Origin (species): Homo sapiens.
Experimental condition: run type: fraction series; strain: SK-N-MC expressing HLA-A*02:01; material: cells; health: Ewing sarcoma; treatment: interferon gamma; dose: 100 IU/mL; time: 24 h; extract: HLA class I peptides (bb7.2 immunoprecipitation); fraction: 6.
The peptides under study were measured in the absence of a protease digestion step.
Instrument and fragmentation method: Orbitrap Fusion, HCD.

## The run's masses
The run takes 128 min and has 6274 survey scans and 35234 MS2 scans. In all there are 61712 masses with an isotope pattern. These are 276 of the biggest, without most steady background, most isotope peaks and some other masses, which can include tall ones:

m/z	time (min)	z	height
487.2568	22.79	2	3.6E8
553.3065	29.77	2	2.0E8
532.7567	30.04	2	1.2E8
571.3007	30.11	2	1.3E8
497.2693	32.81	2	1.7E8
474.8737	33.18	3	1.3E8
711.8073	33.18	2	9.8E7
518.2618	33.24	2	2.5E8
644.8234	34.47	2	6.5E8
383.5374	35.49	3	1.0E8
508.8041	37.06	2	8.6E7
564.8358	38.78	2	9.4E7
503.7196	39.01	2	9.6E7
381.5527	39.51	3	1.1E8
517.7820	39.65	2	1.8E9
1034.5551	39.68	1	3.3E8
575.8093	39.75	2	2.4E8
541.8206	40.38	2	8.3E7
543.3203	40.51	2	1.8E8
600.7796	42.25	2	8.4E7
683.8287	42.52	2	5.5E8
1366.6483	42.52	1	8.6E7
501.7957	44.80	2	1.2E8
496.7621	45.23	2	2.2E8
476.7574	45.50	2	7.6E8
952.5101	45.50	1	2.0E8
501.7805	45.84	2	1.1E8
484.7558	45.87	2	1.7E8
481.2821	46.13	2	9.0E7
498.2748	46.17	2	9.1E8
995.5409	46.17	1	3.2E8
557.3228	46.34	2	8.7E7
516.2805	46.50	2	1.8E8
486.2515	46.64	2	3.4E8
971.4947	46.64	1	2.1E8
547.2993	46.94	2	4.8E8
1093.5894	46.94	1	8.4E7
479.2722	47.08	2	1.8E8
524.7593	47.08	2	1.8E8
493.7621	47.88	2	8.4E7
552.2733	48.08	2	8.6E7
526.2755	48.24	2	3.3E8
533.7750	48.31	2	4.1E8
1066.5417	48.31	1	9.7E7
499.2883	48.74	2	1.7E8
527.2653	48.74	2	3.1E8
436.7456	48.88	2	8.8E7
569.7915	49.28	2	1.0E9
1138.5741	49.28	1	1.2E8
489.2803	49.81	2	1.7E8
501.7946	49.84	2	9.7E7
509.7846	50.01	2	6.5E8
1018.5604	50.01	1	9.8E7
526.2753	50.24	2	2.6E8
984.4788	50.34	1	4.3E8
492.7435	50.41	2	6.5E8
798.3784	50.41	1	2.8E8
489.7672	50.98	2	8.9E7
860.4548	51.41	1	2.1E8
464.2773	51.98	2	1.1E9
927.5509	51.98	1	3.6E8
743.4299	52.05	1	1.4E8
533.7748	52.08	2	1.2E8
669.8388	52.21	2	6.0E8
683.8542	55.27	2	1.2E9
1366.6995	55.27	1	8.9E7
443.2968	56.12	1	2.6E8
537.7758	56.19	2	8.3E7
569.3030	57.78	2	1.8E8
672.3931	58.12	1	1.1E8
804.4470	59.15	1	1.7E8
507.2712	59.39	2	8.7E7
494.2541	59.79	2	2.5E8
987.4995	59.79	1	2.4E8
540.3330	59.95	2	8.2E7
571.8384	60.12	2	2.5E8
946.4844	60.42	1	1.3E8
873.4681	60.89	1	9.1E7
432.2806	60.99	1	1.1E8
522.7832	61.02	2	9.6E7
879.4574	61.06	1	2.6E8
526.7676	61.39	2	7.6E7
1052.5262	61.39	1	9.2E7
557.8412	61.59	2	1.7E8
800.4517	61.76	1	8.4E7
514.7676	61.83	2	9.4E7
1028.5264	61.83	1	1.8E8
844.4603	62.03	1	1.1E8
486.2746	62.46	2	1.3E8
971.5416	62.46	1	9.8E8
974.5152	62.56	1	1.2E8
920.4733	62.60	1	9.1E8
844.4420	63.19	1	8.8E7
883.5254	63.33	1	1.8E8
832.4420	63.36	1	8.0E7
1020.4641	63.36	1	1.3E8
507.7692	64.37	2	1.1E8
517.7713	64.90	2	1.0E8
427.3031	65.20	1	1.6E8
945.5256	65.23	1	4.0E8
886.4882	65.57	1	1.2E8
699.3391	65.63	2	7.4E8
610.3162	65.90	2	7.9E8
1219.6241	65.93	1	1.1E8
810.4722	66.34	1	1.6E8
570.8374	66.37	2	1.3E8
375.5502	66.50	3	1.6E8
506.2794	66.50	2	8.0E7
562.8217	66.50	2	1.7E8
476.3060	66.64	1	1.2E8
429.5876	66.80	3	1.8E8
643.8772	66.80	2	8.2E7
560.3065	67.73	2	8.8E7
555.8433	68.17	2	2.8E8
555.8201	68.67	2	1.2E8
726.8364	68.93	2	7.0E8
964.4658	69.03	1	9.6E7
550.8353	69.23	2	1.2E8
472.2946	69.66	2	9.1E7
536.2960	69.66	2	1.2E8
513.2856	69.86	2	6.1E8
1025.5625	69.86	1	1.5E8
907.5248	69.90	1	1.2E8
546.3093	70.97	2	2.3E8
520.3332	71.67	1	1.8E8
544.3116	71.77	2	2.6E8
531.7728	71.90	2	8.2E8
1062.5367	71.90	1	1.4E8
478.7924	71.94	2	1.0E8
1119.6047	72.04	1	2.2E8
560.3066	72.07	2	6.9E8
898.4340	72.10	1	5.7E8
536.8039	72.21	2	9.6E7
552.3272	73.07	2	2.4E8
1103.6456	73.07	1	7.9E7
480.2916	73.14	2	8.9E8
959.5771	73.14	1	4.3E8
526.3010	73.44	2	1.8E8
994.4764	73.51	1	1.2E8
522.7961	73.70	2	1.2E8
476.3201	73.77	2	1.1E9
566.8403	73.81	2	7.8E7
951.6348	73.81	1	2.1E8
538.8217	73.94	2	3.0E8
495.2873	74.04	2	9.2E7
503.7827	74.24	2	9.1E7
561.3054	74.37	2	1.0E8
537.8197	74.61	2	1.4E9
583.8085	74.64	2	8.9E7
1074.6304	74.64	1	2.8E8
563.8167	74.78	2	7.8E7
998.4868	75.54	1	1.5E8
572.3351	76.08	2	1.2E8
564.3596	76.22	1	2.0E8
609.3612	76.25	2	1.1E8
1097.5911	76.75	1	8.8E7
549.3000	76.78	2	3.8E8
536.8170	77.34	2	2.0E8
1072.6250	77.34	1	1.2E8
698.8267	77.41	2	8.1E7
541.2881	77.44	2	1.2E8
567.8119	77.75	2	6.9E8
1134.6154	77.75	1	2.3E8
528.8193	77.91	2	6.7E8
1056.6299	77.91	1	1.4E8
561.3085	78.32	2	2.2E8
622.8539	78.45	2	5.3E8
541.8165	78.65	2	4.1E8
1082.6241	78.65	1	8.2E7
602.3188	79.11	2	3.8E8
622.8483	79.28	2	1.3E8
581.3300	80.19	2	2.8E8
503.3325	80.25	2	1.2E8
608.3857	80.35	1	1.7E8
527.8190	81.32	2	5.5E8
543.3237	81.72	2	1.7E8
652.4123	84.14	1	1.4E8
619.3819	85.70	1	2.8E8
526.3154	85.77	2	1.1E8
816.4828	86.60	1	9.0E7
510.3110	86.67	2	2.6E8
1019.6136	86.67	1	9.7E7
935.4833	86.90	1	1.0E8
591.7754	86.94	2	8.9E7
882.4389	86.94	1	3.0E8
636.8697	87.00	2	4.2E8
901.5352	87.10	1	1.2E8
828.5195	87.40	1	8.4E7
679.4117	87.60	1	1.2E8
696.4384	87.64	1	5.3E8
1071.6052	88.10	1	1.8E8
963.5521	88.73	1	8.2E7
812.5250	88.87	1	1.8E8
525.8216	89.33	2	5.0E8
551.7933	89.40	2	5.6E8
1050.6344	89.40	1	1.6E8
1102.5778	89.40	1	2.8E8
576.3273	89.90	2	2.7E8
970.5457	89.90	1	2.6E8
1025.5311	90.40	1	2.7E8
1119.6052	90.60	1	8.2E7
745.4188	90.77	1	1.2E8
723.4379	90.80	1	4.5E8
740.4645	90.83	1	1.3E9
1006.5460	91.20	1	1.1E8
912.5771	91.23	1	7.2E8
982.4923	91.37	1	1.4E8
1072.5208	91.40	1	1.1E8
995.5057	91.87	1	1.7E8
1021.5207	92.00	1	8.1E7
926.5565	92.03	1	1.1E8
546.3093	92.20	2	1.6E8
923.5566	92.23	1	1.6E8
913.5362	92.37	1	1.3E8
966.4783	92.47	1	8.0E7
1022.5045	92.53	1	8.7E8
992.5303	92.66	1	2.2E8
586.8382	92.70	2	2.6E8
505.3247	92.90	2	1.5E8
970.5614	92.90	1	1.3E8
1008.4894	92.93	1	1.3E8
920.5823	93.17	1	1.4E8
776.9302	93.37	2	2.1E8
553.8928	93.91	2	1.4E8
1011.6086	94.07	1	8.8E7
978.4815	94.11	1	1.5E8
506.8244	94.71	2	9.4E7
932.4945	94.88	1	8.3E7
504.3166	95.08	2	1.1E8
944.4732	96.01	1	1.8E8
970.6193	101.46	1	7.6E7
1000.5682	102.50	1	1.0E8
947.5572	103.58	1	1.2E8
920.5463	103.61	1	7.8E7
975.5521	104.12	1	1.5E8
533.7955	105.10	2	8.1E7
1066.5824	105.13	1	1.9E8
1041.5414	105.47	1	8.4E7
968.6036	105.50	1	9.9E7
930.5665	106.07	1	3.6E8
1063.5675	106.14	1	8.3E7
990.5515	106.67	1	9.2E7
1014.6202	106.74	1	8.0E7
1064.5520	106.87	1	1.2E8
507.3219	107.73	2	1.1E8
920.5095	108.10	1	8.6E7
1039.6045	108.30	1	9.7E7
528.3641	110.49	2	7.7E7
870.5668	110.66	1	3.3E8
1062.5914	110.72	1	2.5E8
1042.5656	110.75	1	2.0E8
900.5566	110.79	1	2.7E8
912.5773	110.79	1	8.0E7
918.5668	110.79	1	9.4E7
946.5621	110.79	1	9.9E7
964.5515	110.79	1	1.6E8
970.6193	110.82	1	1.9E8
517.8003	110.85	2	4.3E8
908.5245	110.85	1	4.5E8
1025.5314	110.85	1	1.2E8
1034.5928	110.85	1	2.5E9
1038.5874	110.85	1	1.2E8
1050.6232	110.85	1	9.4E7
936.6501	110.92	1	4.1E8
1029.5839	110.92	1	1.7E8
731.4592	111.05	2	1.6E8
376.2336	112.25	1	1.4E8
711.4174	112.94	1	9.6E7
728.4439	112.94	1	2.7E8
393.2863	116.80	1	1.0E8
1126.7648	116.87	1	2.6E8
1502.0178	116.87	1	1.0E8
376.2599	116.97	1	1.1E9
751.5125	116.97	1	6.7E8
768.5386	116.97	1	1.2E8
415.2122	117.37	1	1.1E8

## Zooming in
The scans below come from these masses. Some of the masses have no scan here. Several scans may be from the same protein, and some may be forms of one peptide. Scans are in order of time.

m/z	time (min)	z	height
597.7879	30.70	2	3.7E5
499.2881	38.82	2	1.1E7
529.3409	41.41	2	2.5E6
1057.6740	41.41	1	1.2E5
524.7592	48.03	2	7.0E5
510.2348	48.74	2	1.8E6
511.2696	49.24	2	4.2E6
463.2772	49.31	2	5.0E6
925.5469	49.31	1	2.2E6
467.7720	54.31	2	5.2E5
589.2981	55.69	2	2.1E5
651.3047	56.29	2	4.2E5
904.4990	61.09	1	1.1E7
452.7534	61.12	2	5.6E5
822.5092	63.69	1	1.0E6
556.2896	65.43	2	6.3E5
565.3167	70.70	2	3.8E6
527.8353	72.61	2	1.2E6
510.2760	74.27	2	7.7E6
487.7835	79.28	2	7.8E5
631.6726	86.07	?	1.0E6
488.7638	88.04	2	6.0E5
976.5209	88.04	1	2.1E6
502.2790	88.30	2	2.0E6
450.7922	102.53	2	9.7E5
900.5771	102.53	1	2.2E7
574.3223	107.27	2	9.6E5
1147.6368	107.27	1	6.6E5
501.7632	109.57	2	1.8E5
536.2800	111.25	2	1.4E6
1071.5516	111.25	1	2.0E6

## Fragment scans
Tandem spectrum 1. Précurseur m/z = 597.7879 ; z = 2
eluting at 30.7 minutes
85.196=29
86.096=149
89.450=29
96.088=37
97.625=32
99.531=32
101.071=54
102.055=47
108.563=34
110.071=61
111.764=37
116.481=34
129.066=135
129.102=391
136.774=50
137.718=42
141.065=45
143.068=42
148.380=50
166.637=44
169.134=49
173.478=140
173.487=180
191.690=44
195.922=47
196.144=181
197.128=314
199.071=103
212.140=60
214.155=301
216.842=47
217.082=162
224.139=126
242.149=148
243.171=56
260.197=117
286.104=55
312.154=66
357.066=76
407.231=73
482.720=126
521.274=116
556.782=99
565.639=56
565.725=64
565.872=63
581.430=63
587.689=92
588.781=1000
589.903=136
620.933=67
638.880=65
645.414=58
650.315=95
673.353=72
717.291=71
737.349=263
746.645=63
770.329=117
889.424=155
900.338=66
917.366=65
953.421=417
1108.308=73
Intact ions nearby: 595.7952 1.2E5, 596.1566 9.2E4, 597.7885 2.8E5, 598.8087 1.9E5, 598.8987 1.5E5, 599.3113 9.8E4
Identified fragments:
86.096,immonium L/I
101.071,a1
102.055,immonium E
199.071,int(SE-H2O)
214.155,a2
217.082,int(SE)
224.139,b2-H2O
242.149,b2
243.171,y2-NH3
260.197,y2
312.154,b3-NH3
407.231,y3
521.274,y4
588.781,precursor-H2O²⁺
650.315,y5
673.353,y6-CH4SO
737.349,y6
770.329,b7-H2O
889.424,y8-CH4SO
917.366,b8-H2O
953.421,y8
Call: QLSESENM(ox)KL
Probability: 0.99

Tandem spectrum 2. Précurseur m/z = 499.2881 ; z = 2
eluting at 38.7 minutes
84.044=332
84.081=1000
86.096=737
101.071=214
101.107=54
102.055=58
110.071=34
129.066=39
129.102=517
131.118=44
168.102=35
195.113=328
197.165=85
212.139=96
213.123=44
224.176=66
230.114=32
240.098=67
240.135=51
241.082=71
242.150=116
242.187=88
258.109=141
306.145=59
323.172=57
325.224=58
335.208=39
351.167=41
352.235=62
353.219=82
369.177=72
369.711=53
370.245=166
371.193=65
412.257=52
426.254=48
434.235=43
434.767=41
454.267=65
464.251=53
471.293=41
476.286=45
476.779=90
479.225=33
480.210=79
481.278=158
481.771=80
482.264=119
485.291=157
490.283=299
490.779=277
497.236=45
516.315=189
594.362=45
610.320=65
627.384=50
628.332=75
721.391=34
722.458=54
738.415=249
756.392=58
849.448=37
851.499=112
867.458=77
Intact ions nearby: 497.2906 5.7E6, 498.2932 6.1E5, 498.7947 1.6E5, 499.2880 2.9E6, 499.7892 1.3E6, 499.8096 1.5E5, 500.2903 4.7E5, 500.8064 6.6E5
Identified fragments: none made
Call: no peptide assigned

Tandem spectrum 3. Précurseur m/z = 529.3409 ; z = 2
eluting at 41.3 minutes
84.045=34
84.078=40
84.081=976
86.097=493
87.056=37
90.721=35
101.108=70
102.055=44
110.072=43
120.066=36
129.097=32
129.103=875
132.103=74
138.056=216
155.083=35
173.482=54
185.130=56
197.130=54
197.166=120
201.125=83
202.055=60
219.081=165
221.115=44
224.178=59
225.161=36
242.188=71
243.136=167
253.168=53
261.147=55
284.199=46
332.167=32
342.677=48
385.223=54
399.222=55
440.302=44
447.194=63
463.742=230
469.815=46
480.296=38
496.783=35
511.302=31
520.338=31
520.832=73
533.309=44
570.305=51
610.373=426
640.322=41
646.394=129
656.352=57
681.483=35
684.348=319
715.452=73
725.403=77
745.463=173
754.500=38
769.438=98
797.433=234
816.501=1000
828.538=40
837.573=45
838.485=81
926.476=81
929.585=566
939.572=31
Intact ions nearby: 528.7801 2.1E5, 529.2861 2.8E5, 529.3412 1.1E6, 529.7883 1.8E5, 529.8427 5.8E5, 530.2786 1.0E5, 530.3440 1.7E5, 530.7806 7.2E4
Identified fragments:
84.081,immonium K-NH3
86.097,immonium L/I
101.108,a1
102.055,y1-H2O
120.066,y1
221.115,y2
224.178,b2-H2O
225.161,b2-NH3
242.188,b2
284.199,int(LAV)
440.302,int(AVIR)
469.815,b9²⁺
520.338,precursor-H2O²⁺
520.832,precursor-NH3²⁺
533.309,y5
646.394,y6
681.483,b6
745.463,y7
816.501,y8
837.573,b8
929.585,y9
Call: KLAVIRGVTT
Probability: 0.99

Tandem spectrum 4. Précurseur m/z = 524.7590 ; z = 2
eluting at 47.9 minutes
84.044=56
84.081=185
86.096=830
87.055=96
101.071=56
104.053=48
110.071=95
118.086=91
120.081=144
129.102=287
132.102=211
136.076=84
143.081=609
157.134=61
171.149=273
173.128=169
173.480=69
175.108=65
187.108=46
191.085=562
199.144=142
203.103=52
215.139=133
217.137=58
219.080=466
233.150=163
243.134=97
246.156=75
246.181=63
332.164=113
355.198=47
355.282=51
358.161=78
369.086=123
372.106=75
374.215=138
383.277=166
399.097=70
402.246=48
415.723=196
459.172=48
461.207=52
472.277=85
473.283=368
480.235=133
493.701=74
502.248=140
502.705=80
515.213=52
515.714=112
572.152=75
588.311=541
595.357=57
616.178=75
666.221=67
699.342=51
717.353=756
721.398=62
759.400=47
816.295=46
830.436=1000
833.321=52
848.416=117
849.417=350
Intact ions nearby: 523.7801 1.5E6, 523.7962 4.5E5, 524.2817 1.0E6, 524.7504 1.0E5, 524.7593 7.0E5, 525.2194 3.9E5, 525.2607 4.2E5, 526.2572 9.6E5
Identified fragments:
84.044,immonium E-H2O
86.096,immonium L/I
101.071,immonium Q
104.053,immonium M
191.085,a2
215.139,int(LE-CO)
219.080,b2
243.134,int(LE)
246.156,y2
332.164,b3
358.161,int(LED)
374.215,y3
415.723,y7²⁺
461.207,b4
473.283,y4
480.235,b8²⁺
588.311,y5
699.342,y6-H2O
717.353,y6
830.436,y7
Call: SMLEDVQRA
Probability: 0.99

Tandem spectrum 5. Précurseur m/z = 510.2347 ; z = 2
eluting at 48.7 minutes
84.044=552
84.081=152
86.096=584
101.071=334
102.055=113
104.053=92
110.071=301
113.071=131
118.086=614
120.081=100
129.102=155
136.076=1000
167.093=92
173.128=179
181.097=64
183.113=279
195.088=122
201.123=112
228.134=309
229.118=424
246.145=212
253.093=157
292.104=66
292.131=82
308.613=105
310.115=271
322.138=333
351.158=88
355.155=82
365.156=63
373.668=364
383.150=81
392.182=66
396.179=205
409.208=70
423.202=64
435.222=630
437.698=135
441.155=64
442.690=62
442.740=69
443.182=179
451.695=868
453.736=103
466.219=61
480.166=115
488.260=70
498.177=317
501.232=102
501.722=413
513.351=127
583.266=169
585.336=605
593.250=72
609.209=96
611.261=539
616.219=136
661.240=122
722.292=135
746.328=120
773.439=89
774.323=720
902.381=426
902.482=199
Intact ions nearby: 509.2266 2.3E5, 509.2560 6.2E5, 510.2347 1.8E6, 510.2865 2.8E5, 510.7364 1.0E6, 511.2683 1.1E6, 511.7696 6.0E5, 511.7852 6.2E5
Identified fragments:
84.044,immonium Q-NH3
86.096,immonium L/I
101.071,immonium Q
104.053,immonium M
110.071,immonium H
118.086,y1
136.076,immonium Y
167.093,int(GH-CO)
195.088,int(GH)
228.134,y2-H2O
229.118,y2-NH3
246.145,y2
253.093,int(HD)
292.131,int(YQ)
310.115,int(GHD)
355.155,a4
383.150,b4
392.182,y3-NH3
409.208,y3
423.202,int(GHDI)
441.155,int(MGHD)
442.690,b8-H2O²⁺
443.182,b8-NH3²⁺
451.695,b8²⁺
480.166,b5-H2O
498.177,b5
501.232,precursor-H2O²⁺
501.722,precursor-NH3²⁺
583.266,a6
593.250,b6-H2O
611.261,b6
746.328,a7
774.323,b7
902.381,b8
Call: GMGHDIYQV
Probability: 0.99

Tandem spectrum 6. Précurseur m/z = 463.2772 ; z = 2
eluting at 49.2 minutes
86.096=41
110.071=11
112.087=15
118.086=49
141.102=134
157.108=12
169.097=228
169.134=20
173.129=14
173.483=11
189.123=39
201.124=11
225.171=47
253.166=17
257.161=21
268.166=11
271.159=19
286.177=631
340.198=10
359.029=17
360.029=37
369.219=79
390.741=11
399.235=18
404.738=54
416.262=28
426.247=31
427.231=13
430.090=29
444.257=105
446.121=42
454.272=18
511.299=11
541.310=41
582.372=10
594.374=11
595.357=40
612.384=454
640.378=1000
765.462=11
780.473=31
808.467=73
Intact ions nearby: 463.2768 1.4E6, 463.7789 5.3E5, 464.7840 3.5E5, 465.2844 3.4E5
Identified fragments:
86.096,immonium L/I
112.087,immonium R-NH3
118.086,y1
141.102,int(PA-CO)
169.097,int(PA)
173.129,int(LS-CO)
189.123,y2
201.124,int(LS)
253.166,b2-NH3
268.166,y3-H2O
271.159,b5²⁺
286.177,y3
340.198,b3-NH3
369.219,b7²⁺
404.738,b8²⁺
416.262,a4
426.247,b4-H2O
427.231,b4-NH3
444.257,b4
454.272,precursor-H2O²⁺
541.310,b5
612.384,a6
640.378,b6
780.473,a8
808.467,b8
Call: RLSSPVPAV
Probability: 0.99

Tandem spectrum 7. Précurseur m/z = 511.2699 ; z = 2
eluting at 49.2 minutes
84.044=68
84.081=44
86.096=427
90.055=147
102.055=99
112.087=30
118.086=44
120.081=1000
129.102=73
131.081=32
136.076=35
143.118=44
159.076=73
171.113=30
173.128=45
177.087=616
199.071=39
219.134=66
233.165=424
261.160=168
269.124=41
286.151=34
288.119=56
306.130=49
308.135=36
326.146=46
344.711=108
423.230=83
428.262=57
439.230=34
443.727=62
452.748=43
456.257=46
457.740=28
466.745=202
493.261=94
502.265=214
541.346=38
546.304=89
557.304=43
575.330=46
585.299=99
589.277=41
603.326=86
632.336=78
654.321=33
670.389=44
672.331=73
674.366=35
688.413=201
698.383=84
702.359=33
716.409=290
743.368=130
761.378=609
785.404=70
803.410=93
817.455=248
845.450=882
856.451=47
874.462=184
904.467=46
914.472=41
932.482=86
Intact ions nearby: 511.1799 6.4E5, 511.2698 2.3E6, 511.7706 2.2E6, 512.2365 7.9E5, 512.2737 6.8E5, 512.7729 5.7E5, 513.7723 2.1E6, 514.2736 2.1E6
Identified fragments:
84.044,immonium E-H2O
86.096,immonium L/I
90.055,y1
102.055,immonium E
112.087,immonium R-NH3
120.081,immonium F
143.118,int(GL-CO)
159.076,y2-H2O
171.113,int(GL)
177.087,y2
233.165,a2
261.160,b2
286.151,int(ER)
288.119,y3-H2O
306.130,y3
423.230,b7²⁺
456.257,int(LERG)
457.740,b8-H2O²⁺
466.745,b8²⁺
502.265,precursor-H2O²⁺
546.304,b4
575.330,a5
603.326,b5
632.336,y6
688.413,a6
716.409,b6
743.368,y7-H2O
761.378,y7
817.455,a7
845.450,b7
856.451,y8-H2O
874.462,y8
914.472,b8-H2O
932.482,b8
Call: FLERGLESA
Probability: 0.99

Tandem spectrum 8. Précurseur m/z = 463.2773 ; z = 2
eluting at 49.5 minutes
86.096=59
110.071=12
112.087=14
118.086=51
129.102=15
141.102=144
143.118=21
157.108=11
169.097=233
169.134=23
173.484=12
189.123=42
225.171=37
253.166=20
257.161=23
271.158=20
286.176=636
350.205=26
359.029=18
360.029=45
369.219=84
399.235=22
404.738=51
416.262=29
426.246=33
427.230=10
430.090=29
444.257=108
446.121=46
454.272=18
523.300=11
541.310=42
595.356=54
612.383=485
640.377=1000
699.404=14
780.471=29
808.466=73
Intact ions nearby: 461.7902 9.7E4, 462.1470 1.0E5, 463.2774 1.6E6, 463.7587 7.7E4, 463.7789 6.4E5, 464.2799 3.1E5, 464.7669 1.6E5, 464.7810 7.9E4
The same precursor as scan 6 and at about the same time. Shared peaks include that scan's b5²⁺, b6, b7²⁺, b8, b8²⁺, y1, y2 and y3.
Identified fragments:
86.096,immonium L/I
112.087,immonium R-NH3
118.086,y1
141.102,int(PA-CO)
169.097,int(PA)
189.123,y2
253.166,b2-NH3
271.158,b5²⁺
286.176,y3
369.219,b7²⁺
404.738,b8²⁺
416.262,a4
426.246,b4-H2O
427.230,b4-NH3
444.257,b4
454.272,precursor-H2O²⁺
523.300,b5-H2O
541.310,b5
612.383,a6
640.377,b6
780.471,a8
808.466,b8
Call: RLSSPVPAV
Probability: 0.99

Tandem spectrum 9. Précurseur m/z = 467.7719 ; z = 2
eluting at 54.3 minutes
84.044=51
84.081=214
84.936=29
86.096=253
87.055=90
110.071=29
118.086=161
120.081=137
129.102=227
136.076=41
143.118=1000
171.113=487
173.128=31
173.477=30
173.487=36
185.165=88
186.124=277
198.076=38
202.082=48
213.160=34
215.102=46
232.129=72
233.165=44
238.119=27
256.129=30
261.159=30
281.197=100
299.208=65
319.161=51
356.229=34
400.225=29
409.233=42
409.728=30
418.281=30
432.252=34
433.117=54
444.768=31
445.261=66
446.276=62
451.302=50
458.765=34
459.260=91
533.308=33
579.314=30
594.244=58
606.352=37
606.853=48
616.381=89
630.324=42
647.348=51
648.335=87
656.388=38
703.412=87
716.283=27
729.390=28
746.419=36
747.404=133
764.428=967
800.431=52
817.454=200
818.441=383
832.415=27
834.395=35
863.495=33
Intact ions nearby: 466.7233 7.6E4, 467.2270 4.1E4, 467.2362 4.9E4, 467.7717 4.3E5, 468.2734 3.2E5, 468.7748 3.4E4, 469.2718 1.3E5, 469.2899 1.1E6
Identified fragments:
84.081,immonium K-NH3
86.096,immonium L/I
87.055,immonium N
118.086,y1
120.081,immonium F
143.118,a2
171.113,b2
186.124,int(GK)
202.082,int(SN)
215.102,y2-NH3
232.129,y2
233.165,int(IF-CO)
261.159,int(IF)
299.208,int(GKI)
319.161,y3
356.229,b4
400.225,b8-H2O²⁺
409.233,b8²⁺
432.252,y8²⁺
446.276,int(GKIF)
451.302,b5-H2O
458.765,precursor-H2O²⁺
459.260,precursor-NH3²⁺
579.314,y5
616.381,b6
703.412,b7
746.419,y7-H2O
747.404,y7-NH3
764.428,y7
800.431,b8-NH3
817.454,b8
863.495,y8
Call: AVGKIFSNV
Probability: 0.99

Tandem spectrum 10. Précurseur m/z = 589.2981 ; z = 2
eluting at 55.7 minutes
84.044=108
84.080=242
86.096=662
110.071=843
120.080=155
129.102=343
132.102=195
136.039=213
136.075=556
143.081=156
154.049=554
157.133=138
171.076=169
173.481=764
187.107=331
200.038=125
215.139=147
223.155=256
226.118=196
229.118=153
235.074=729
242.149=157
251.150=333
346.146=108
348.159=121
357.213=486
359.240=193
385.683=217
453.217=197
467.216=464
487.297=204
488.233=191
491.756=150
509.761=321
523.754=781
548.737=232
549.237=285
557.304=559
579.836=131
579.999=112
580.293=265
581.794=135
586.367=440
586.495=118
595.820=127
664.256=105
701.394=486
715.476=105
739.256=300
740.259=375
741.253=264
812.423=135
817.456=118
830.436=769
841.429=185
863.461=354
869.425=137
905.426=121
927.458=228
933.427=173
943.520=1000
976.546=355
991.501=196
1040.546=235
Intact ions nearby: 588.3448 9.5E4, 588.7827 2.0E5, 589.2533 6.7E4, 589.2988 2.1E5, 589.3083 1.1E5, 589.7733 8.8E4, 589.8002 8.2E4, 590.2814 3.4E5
Identified fragments:
84.044,immonium E-H2O
86.096,immonium L/I
132.102,y1
171.076,b2-CH4SO
235.074,b2
348.159,b3
359.240,y3
487.297,y4
488.233,b8²⁺
523.754,b9²⁺
580.293,precursor-H2O²⁺
586.367,y5
701.394,y6
812.423,y7-H2O
830.436,y7
943.520,y8
Call: SM(ox)LEDVQRAL
Probability: 0.99

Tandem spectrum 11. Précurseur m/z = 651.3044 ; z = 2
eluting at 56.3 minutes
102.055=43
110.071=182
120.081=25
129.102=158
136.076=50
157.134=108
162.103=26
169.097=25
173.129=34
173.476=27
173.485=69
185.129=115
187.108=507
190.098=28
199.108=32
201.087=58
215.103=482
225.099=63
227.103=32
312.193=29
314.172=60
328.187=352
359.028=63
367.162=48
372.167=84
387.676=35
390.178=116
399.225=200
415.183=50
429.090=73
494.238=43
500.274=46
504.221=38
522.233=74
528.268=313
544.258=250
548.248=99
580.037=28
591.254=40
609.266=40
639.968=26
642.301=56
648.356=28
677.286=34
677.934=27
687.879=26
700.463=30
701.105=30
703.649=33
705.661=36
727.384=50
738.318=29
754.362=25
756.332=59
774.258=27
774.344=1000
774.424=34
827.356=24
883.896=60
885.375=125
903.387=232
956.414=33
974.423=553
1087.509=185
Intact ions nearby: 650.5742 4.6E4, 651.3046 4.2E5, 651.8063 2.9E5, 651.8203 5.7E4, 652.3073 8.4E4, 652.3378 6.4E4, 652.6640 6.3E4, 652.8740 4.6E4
Identified fragments:
102.055,immonium E
110.071,immonium H
120.081,immonium F
157.134,int(IA-CO)
185.129,int(IA)
187.108,a2
199.108,int(EP-CO)
201.087,int(AE)
215.103,b2
225.099,int(HS)
227.103,int(EP)
314.172,int(IAE)
328.187,b3
372.167,y3-H2O
387.676,y7²⁺
390.178,y3
399.225,b4
500.274,a5
522.233,int(PEGTH)
528.268,b5
544.258,y10²⁺
548.248,y5
609.266,int(PEGTHS)
642.301,precursor-H2O²⁺
677.286,y6
754.362,b7
756.332,y7-H2O
774.344,y7
885.375,y8-H2O
903.387,y8
956.414,y9-H2O
974.423,y9
1087.509,y10
Call: DVIAEPEGTHSF
Probability: 0.99

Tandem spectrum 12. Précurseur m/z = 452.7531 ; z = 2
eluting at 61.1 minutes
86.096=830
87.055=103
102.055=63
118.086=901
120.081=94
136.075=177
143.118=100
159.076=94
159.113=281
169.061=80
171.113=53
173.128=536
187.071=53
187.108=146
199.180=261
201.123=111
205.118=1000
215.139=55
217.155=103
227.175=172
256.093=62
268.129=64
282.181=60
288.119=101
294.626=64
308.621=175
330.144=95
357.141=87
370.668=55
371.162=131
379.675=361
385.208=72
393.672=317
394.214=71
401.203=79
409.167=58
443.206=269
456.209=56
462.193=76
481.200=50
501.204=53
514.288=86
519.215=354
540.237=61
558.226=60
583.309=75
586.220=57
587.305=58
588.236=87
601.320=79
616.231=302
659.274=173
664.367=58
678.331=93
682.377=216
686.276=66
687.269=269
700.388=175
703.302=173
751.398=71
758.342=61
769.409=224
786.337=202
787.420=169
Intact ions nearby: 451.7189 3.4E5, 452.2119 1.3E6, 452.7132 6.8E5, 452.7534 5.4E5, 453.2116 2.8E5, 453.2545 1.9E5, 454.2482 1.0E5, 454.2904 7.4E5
Identified fragments:
86.096,immonium L/I
102.055,immonium E
118.086,y1
159.076,int(TG)
169.061,int(GE-H2O)
187.071,int(GE)
187.108,y2-H2O
199.180,a2
205.118,y2
215.139,int(LT)
227.175,b2
288.119,int(TGE)
401.203,int(LTGE)
514.288,b5
583.309,b6-H2O
601.320,b6
678.331,y7
682.377,b7-H2O
700.388,b7
769.409,b8-H2O
787.420,b8
Call: ILTGESVSV
Probability: 0.99

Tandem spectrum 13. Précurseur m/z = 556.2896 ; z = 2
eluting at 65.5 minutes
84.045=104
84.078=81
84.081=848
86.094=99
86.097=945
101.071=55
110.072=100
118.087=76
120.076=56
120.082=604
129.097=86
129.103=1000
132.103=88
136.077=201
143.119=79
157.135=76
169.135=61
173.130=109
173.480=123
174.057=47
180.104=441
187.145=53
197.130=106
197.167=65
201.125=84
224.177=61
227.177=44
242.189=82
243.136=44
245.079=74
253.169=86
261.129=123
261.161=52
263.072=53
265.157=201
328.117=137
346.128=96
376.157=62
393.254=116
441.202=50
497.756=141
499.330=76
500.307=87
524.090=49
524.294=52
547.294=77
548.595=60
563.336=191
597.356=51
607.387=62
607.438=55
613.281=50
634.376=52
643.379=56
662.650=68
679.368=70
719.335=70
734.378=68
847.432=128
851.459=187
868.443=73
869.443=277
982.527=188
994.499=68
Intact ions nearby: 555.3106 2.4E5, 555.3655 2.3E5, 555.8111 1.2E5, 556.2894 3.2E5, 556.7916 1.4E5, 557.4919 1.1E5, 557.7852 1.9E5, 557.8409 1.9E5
Identified fragments:
84.045,immonium E-H2O
84.081,immonium K-NH3
86.097,immonium L/I
118.087,y1
120.082,immonium F
197.130,b2-CH4SO
261.129,b2
265.157,y2
328.117,int(DET-H2O)
346.128,int(DET)
376.157,b3
393.254,y3
441.202,b4-CH4SO
497.756,b8²⁺
524.294,precursor-CH4SO²⁺
547.294,precursor-H2O²⁺
607.387,y5
719.335,b6
847.432,b7
851.459,y7
994.499,b8
Call: LM(ox)DETLKFV
Probability: 0.99

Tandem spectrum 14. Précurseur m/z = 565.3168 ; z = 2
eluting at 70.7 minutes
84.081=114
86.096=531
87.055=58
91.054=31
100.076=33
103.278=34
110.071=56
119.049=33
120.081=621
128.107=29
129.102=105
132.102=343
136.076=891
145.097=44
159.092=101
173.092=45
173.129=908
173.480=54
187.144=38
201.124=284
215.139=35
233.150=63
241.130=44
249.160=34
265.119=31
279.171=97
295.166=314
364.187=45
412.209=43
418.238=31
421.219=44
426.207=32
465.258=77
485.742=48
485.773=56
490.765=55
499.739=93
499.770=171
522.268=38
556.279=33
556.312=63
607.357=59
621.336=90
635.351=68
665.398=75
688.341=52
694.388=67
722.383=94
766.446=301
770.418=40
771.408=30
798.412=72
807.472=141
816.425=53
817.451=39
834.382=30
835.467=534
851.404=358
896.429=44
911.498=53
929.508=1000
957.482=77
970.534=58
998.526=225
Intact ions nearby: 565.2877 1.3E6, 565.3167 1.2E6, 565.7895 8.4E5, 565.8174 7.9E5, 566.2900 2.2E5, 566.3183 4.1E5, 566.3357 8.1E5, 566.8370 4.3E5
Identified fragments:
86.096,immonium L/I
132.102,y1
136.076,immonium Y
173.129,a2
187.144,int(TL-CO)
201.124,b2
215.139,int(TL)
265.119,int(YT)
295.166,y2
364.187,b3
418.238,b7²⁺
421.219,int(YTR)
465.258,y7²⁺
490.765,b8-H2O²⁺
499.770,b8²⁺
522.268,int(YTRT)
556.312,precursor-H2O²⁺
621.336,b5
665.398,y5
694.388,a6
722.383,b6
766.446,y6
807.472,a7
817.451,b7-H2O
835.467,b7
911.498,y7-H2O
929.508,y7
970.534,a8
998.526,b8
Call: SLYTRTLYL
Probability: 0.99
Looks chimeric with: ATWKSNYFL [z=2] - b2 173.092, y2 279.171, y4 556.279, b6 688.341, y6 771.408, b7 851.404, y7 957.482

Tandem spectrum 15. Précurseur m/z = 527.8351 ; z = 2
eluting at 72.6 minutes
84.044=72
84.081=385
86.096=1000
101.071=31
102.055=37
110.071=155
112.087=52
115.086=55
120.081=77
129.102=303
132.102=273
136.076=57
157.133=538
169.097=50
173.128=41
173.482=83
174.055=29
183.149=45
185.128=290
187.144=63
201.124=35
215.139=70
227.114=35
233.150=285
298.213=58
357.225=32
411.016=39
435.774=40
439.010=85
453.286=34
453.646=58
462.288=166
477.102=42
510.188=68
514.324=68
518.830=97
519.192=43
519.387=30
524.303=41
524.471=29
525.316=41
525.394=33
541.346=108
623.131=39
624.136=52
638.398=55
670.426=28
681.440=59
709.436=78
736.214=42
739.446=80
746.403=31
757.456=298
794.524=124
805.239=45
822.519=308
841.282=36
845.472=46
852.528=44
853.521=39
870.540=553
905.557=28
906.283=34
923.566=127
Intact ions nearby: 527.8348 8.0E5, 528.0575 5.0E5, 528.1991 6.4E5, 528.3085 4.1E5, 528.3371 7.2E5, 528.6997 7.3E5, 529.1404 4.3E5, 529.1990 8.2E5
Identified fragments:
86.096,immonium L/I
112.087,immonium R-NH3
132.102,y1
157.133,a2
169.097,int(PA)
173.128,int(LS-CO)
185.128,b2
201.124,int(LS)
215.139,y2-H2O
233.150,y2
298.213,b3
357.225,int(LSR)
435.774,y8²⁺
453.286,b9-H2O²⁺
462.288,b9²⁺
514.324,y5
518.830,precursor-H2O²⁺
541.346,b5
638.398,b6
670.426,y6
681.440,a7
709.436,b7
739.446,y7-H2O
757.456,y7
794.524,a8
822.519,b8
852.528,y8-H2O
853.521,y8-NH3
870.540,y8
905.557,b9-H2O
923.566,b9
Call: ALLSRPALTL
Probability: 0.99

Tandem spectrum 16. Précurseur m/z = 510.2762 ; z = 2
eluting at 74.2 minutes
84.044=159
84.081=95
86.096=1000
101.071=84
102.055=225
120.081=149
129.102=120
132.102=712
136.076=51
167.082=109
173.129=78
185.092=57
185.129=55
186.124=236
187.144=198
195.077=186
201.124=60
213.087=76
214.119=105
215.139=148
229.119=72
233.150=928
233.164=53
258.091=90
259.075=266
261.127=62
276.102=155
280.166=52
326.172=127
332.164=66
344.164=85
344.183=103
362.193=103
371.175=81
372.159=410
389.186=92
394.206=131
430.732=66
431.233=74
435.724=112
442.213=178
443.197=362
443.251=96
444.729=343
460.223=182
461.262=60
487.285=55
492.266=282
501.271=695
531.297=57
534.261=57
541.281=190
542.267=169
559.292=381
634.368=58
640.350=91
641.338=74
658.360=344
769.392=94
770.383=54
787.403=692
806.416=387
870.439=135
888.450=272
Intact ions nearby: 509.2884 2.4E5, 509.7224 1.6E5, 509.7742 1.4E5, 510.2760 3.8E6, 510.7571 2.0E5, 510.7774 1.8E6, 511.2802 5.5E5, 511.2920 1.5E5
Identified fragments:
84.044,immonium E-H2O
86.096,immonium L/I
101.071,a1
102.055,immonium E
132.102,y1
185.129,int(LA)
201.124,int(VE-CO)
215.139,y2-H2O
229.119,int(VE)
233.150,y2
258.091,b2-H2O
259.075,b2-NH3
261.127,int(M(ox)L)
276.102,b2
332.164,int(M(ox)LA)
344.183,y3-H2O
362.193,y3
371.175,b3-H2O
372.159,b3-NH3
389.186,b3
431.233,int(M(ox)LAV)
442.213,b4-H2O
443.197,b4-NH3
443.251,y4-H2O
460.223,b4
461.262,y4
501.271,precursor-H2O²⁺
531.297,a5
541.281,b5-H2O
542.267,b5-NH3
559.292,b5
640.350,b6-H2O
641.338,b6-NH3
658.360,b6
769.392,b7-H2O
770.383,b7-NH3
787.403,b7
870.439,b8-H2O
888.450,b8
Call: QM(ox)LAVVETI
Probability: 0.99

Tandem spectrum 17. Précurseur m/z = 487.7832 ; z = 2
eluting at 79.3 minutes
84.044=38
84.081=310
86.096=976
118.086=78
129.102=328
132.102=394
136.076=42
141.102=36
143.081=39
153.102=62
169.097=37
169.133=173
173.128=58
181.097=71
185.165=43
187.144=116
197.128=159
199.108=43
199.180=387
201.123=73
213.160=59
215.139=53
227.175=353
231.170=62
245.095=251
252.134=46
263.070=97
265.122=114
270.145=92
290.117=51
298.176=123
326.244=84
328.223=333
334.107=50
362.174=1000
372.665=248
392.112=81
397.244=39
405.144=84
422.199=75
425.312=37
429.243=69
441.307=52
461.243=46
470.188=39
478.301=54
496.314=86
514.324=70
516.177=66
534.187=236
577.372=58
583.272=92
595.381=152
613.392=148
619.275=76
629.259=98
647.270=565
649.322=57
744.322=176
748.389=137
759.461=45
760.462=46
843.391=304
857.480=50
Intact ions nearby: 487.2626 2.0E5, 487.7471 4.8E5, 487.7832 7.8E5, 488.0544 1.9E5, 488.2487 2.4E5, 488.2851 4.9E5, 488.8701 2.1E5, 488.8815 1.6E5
Identified fragments:
86.096,immonium L/I
118.086,y1
185.165,a2
201.123,y2-CH4SO
213.160,b2
265.122,y2
298.176,y3-CH4SO
326.244,b3
362.174,y3
595.381,b6-H2O
613.392,b6
649.322,y6
857.480,b8
Call: LVLSVTPM(ox)V
Probability: 0.60
Next best: LVLSTVPM(ox)V, probability 0.35

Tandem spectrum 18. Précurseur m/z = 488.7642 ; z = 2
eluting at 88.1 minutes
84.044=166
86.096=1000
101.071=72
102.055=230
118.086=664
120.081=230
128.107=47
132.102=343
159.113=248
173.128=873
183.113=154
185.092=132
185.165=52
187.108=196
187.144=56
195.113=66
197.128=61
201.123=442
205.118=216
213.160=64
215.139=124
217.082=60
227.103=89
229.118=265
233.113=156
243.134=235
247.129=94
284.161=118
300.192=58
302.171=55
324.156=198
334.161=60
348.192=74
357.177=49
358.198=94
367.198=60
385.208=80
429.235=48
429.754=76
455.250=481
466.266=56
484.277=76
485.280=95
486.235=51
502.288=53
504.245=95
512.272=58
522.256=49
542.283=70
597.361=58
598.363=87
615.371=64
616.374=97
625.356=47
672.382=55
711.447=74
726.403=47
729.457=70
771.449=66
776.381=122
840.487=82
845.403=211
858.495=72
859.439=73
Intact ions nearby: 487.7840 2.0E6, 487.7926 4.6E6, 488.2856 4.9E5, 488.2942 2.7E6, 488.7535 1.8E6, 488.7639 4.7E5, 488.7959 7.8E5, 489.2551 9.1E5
Identified fragments:
84.044,immonium E-H2O
86.096,immonium L/I
102.055,immonium E
118.086,y1
159.113,a2
187.108,b2
233.113,y2
300.192,b3
334.161,y3
429.235,b4
512.272,b5-H2O
625.356,b6-H2O
726.403,b7-H2O
859.439,b8
Call: SVLETLTDV
Probability: 0.98
Looks chimeric with: SLFSSPPEI [z=2] - y1 132.102, b2 201.123, b3 348.192, y3 358.198, y4 455.250, b5 522.256, y5 542.283, y7 776.381, b8 845.403

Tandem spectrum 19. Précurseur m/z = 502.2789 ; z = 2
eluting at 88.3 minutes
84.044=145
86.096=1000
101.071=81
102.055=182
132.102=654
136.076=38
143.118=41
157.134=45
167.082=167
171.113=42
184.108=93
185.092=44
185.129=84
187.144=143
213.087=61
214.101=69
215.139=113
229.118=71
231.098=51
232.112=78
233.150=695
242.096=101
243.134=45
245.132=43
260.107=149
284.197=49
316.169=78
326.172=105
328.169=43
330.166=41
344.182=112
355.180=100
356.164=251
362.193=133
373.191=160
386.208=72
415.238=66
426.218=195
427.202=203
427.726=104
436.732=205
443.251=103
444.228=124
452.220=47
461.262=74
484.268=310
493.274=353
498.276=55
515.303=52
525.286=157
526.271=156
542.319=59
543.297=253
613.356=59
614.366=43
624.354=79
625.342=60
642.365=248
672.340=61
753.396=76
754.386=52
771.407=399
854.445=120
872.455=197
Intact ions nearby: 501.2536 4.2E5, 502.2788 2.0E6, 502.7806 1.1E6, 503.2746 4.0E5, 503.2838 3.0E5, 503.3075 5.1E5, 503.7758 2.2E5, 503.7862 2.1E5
Compared with scan 16, this peptide measures about 15.99 Da lighter. Shared peaks include scan 16's y1, y2, y3 and y4. Shifted by that mass: scan 16's b2 to 260.107, b3 to 373.191, b4 to 444.228, b5 to 543.297, b6 to 642.365.
Identified fragments:
84.044,immonium E-H2O
86.096,immonium L/I
101.071,a1
102.055,immonium E
132.102,y1
143.118,int(AV-CO)
157.134,int(LA-CO)
171.113,int(AV)
185.129,int(LA)
213.087,int(ET-H2O)
215.139,y2-H2O
229.118,int(VE)
231.098,int(ET)
232.112,a2
233.150,y2
242.096,b2-H2O
245.132,int(ML)
260.107,b2
284.197,int(LAV)
316.169,int(MLA)
330.166,int(VET)
344.182,y3-H2O
355.180,b3-H2O
356.164,b3-NH3
362.193,y3
373.191,b3
415.238,int(MLAV)
426.218,b4-H2O
427.202,b4-NH3
443.251,y4-H2O
444.228,b4
461.262,y4
493.274,precursor-H2O²⁺
515.303,a5
525.286,b5-H2O
526.271,b5-NH3
542.319,y5-H2O
543.297,b5
613.356,y6-H2O
614.366,a6
624.354,b6-H2O
625.342,b6-NH3
642.365,b6
753.396,b7-H2O
754.386,b7-NH3
771.407,b7
854.445,b8-H2O
872.455,b8
Call: QMLAVVETI
Probability: 0.99

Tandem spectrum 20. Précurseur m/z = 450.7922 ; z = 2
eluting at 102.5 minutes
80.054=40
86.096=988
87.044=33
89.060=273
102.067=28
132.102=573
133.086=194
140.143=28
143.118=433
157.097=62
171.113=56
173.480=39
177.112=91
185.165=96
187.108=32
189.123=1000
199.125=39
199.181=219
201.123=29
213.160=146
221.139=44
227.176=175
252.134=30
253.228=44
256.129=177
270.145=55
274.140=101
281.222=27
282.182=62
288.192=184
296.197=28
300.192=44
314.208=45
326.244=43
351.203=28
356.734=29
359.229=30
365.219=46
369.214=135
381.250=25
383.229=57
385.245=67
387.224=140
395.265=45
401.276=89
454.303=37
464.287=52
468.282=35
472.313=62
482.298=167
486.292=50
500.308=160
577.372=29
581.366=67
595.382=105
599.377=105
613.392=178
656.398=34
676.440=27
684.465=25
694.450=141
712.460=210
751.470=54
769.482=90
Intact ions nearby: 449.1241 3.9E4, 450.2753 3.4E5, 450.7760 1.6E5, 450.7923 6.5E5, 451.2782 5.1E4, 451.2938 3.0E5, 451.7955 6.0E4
Identified fragments:
86.096,immonium L/I
132.102,y1
157.097,int(VG)
171.113,y2-H2O
185.165,int(VL-CO)
187.108,int(SV)
189.123,y2
199.181,a2
201.123,int(LS)
213.160,int(VL)
227.176,b2
256.129,int(SSV-H2O)
274.140,int(SSV)
282.182,int(SVL-H2O)
288.192,y3
296.197,b3-H2O
300.192,int(SVL)
314.208,b3
383.229,b4-H2O
387.224,int(LSSV)
401.276,y4
472.313,a5
482.298,b5-H2O
500.308,b5
595.382,b6-H2O
613.392,b6
656.398,y7-H2O
684.465,a7
694.450,b7-H2O
712.460,b7
751.470,b8-H2O
769.482,b8
Call: LLSSVLVGL
Probability: 0.99

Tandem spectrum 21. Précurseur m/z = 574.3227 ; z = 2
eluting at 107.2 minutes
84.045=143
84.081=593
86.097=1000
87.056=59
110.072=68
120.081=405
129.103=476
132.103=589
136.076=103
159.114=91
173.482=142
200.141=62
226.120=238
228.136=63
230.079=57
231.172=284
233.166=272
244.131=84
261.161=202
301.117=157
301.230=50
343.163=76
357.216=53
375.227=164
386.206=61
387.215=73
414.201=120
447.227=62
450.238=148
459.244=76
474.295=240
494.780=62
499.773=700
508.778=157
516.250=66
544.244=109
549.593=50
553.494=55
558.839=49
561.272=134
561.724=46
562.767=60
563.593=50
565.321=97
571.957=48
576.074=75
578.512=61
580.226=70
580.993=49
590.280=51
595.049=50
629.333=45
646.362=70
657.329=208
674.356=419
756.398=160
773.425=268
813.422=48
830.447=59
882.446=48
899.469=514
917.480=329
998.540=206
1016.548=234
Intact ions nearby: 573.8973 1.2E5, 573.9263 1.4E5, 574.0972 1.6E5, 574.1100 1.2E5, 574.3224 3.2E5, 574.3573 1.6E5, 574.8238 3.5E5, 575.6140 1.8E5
Identified fragments:
86.097,immonium L/I
87.056,immonium N
120.081,immonium F
132.103,y1
200.141,int(NI-CO)
226.120,int(VGS-H2O)
228.136,int(NI)
230.079,int(DN)
231.172,y2
233.166,a2
244.131,int(VGS)
261.161,b2
301.117,int(ADN)
343.163,int(DNI)
357.216,y4-H2O
375.227,y4
414.201,int(LADN)
447.227,b4
474.295,y5
544.244,b5-NH3
561.272,b5
565.321,precursor-H2O²⁺
646.362,a6
657.329,b6-NH3
674.356,b6
756.398,b7-NH3
773.425,b7
813.422,b8-NH3
830.447,b8
899.469,b9-H2O
917.480,b9
998.540,b10-H2O
1016.548,b10
Call: FLADNIVGSVL
Probability: 0.99

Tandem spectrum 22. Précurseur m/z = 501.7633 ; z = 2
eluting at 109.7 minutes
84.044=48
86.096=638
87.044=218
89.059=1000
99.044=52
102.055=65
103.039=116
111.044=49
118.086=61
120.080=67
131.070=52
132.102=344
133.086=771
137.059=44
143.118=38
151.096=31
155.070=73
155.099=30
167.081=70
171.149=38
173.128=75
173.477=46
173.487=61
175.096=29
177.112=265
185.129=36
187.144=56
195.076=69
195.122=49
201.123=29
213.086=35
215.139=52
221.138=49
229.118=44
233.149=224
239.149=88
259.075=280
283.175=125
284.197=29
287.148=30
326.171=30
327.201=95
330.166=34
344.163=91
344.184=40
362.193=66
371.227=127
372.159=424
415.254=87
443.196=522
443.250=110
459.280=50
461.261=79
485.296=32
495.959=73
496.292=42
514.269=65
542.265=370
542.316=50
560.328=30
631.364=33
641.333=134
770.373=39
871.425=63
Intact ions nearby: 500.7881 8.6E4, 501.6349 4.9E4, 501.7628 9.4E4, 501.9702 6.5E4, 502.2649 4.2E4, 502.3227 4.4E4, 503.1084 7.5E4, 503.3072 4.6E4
Relative to scan 16, the neutral mass is about 17.03 Da lighter. Recurring here: that scan's y1, y2, y3 and y4. Shifted by that mass: scan 16's b2 to 259.075, b3 to 372.159, b4 to 443.196, b5 to 542.265, b6 to 641.333.
Identified fragments:
84.044,a1
86.096,immonium L/I
102.055,immonium E
132.102,y1
185.129,int(LA)
195.076,b2-CH4SO
201.123,int(VE-CO)
215.139,y2-H2O
229.118,int(VE)
233.149,y2
259.075,b2
284.197,int(LAV)
330.166,int(VET)
344.163,a3
344.184,y3-H2O
362.193,y3
372.159,b3
443.196,b4
443.250,y4-H2O
461.261,y4
514.269,a5
542.265,b5
542.316,y5-H2O
560.328,y5
631.364,y6
641.333,b6
770.373,b7
871.425,b8
Call: (pyro)-QM(ox)LAVVETI
Probability: 0.99

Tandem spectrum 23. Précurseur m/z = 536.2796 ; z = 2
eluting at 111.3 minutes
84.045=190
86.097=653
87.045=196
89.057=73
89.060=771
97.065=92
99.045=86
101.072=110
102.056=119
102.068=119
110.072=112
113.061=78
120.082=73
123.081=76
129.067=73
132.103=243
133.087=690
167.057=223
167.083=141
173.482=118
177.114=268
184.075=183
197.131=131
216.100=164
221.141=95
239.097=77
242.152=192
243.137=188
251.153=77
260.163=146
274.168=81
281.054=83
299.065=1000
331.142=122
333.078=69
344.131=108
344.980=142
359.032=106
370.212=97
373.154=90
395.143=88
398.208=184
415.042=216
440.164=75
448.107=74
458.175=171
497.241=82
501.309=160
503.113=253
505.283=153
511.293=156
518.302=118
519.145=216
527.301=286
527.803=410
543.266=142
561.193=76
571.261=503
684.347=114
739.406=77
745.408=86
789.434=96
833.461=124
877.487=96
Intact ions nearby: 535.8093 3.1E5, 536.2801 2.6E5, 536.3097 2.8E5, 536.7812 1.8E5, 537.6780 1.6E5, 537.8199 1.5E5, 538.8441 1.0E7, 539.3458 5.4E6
Identified fragments:
84.045,a1
86.097,immonium L/I
101.072,immonium Q
132.103,y1
242.152,y2-H2O
243.137,y2-NH3
260.163,y2
344.131,b3
370.212,y3-H2O
440.164,b4-H2O
458.175,b4
501.309,y4
543.266,a5
571.261,b5
684.347,b6
Call: (pyro)-QMTNILQQI
Probability: 0.99

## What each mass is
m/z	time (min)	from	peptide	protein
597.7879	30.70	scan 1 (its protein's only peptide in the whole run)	QLSESENM(ox)KL	SPDL1 (rests on one peptide)
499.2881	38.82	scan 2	unknown	-
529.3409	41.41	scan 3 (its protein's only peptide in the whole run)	KLAVIRGVTT	SWI5 (rests on one peptide)
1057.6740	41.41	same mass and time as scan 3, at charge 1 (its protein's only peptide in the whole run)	KLAVIRGVTT	SWI5 (rests on one peptide)
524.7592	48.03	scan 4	SMLEDVQRA	RBM28
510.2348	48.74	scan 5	GMGHDIYQV	BCAR1
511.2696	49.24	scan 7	FLERGLESA	RNASEH2A
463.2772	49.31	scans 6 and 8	RLSSPVPAV	RNASEH2A
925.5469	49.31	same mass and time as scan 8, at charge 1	RLSSPVPAV	RNASEH2A
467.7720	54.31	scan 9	AVGKIFSNV	CAV1
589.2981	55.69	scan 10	SM(ox)LEDVQRAL	RBM28
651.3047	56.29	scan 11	DVIAEPEGTHSF	CAV1
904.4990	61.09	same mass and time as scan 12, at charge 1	ILTGESVSV	ATP2A2 (or a close relative)
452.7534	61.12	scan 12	ILTGESVSV	ATP2A2 (or a close relative)
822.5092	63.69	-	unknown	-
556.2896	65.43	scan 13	LM(ox)DETLKFV	ATP2A2
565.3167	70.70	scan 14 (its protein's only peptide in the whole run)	SLYTRTLYL	ACER3 (rests on one peptide)
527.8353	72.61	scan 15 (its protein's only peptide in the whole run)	ALLSRPALTL	PLA2G12A (rests on one peptide)
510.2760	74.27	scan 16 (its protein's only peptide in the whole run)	QM(ox)LAVVETI	HACD3 (rests on one peptide)
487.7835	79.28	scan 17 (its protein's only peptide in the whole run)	LVLSVTPM(ox)V (uncertain)	SMLR1, if the peptide is right (rests on one peptide)
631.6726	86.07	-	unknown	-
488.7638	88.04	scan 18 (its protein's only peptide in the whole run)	SVLETLTDV	SUPT7L (rests on one peptide)
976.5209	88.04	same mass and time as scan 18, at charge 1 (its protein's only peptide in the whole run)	SVLETLTDV	SUPT7L (rests on one peptide)
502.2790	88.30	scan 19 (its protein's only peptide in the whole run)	QMLAVVETI	HACD3 (rests on one peptide)
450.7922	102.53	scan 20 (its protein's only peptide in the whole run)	LLSSVLVGL	ATP13A2 (rests on one peptide)
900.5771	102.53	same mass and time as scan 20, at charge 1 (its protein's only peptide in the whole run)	LLSSVLVGL	ATP13A2 (rests on one peptide)
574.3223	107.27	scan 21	FLADNIVGSVL	ADAM17
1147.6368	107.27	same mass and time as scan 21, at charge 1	FLADNIVGSVL	ADAM17
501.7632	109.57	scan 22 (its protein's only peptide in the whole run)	(pyro)-QM(ox)LAVVETI	HACD3 (rests on one peptide)
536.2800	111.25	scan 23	(pyro)-QMTNILQQI	RNF214
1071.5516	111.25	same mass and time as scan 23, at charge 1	(pyro)-QMTNILQQI	RNF214

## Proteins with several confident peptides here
- Scans 4 and 10: 2 peptides of RNA-binding protein 28 (RBM28, Q9NW13). These scans cover residues 53-62 of its 759 residues.
- Scans 6, 7 and 8: 2 peptides of Ribonuclease H2 subunit A (RNASEH2A, O75792). These scans cover residues 15-23 and 288-296 of its 299 residues.
- Scans 9 and 11: 2 peptides of Caveolin-1 (CAV1, Q03135). These scans cover residues 70-81 and 162-170 of its 178 residues.
- Scans 12 and 13: 2 peptides of Sarcoplasmic/endoplasmic reticulum calcium ATPase 2 (ATP2A2, P16615). These scans cover residues 179-187 and 978-986 of its 1042 residues. 1 of the peptides could also come from a close relative.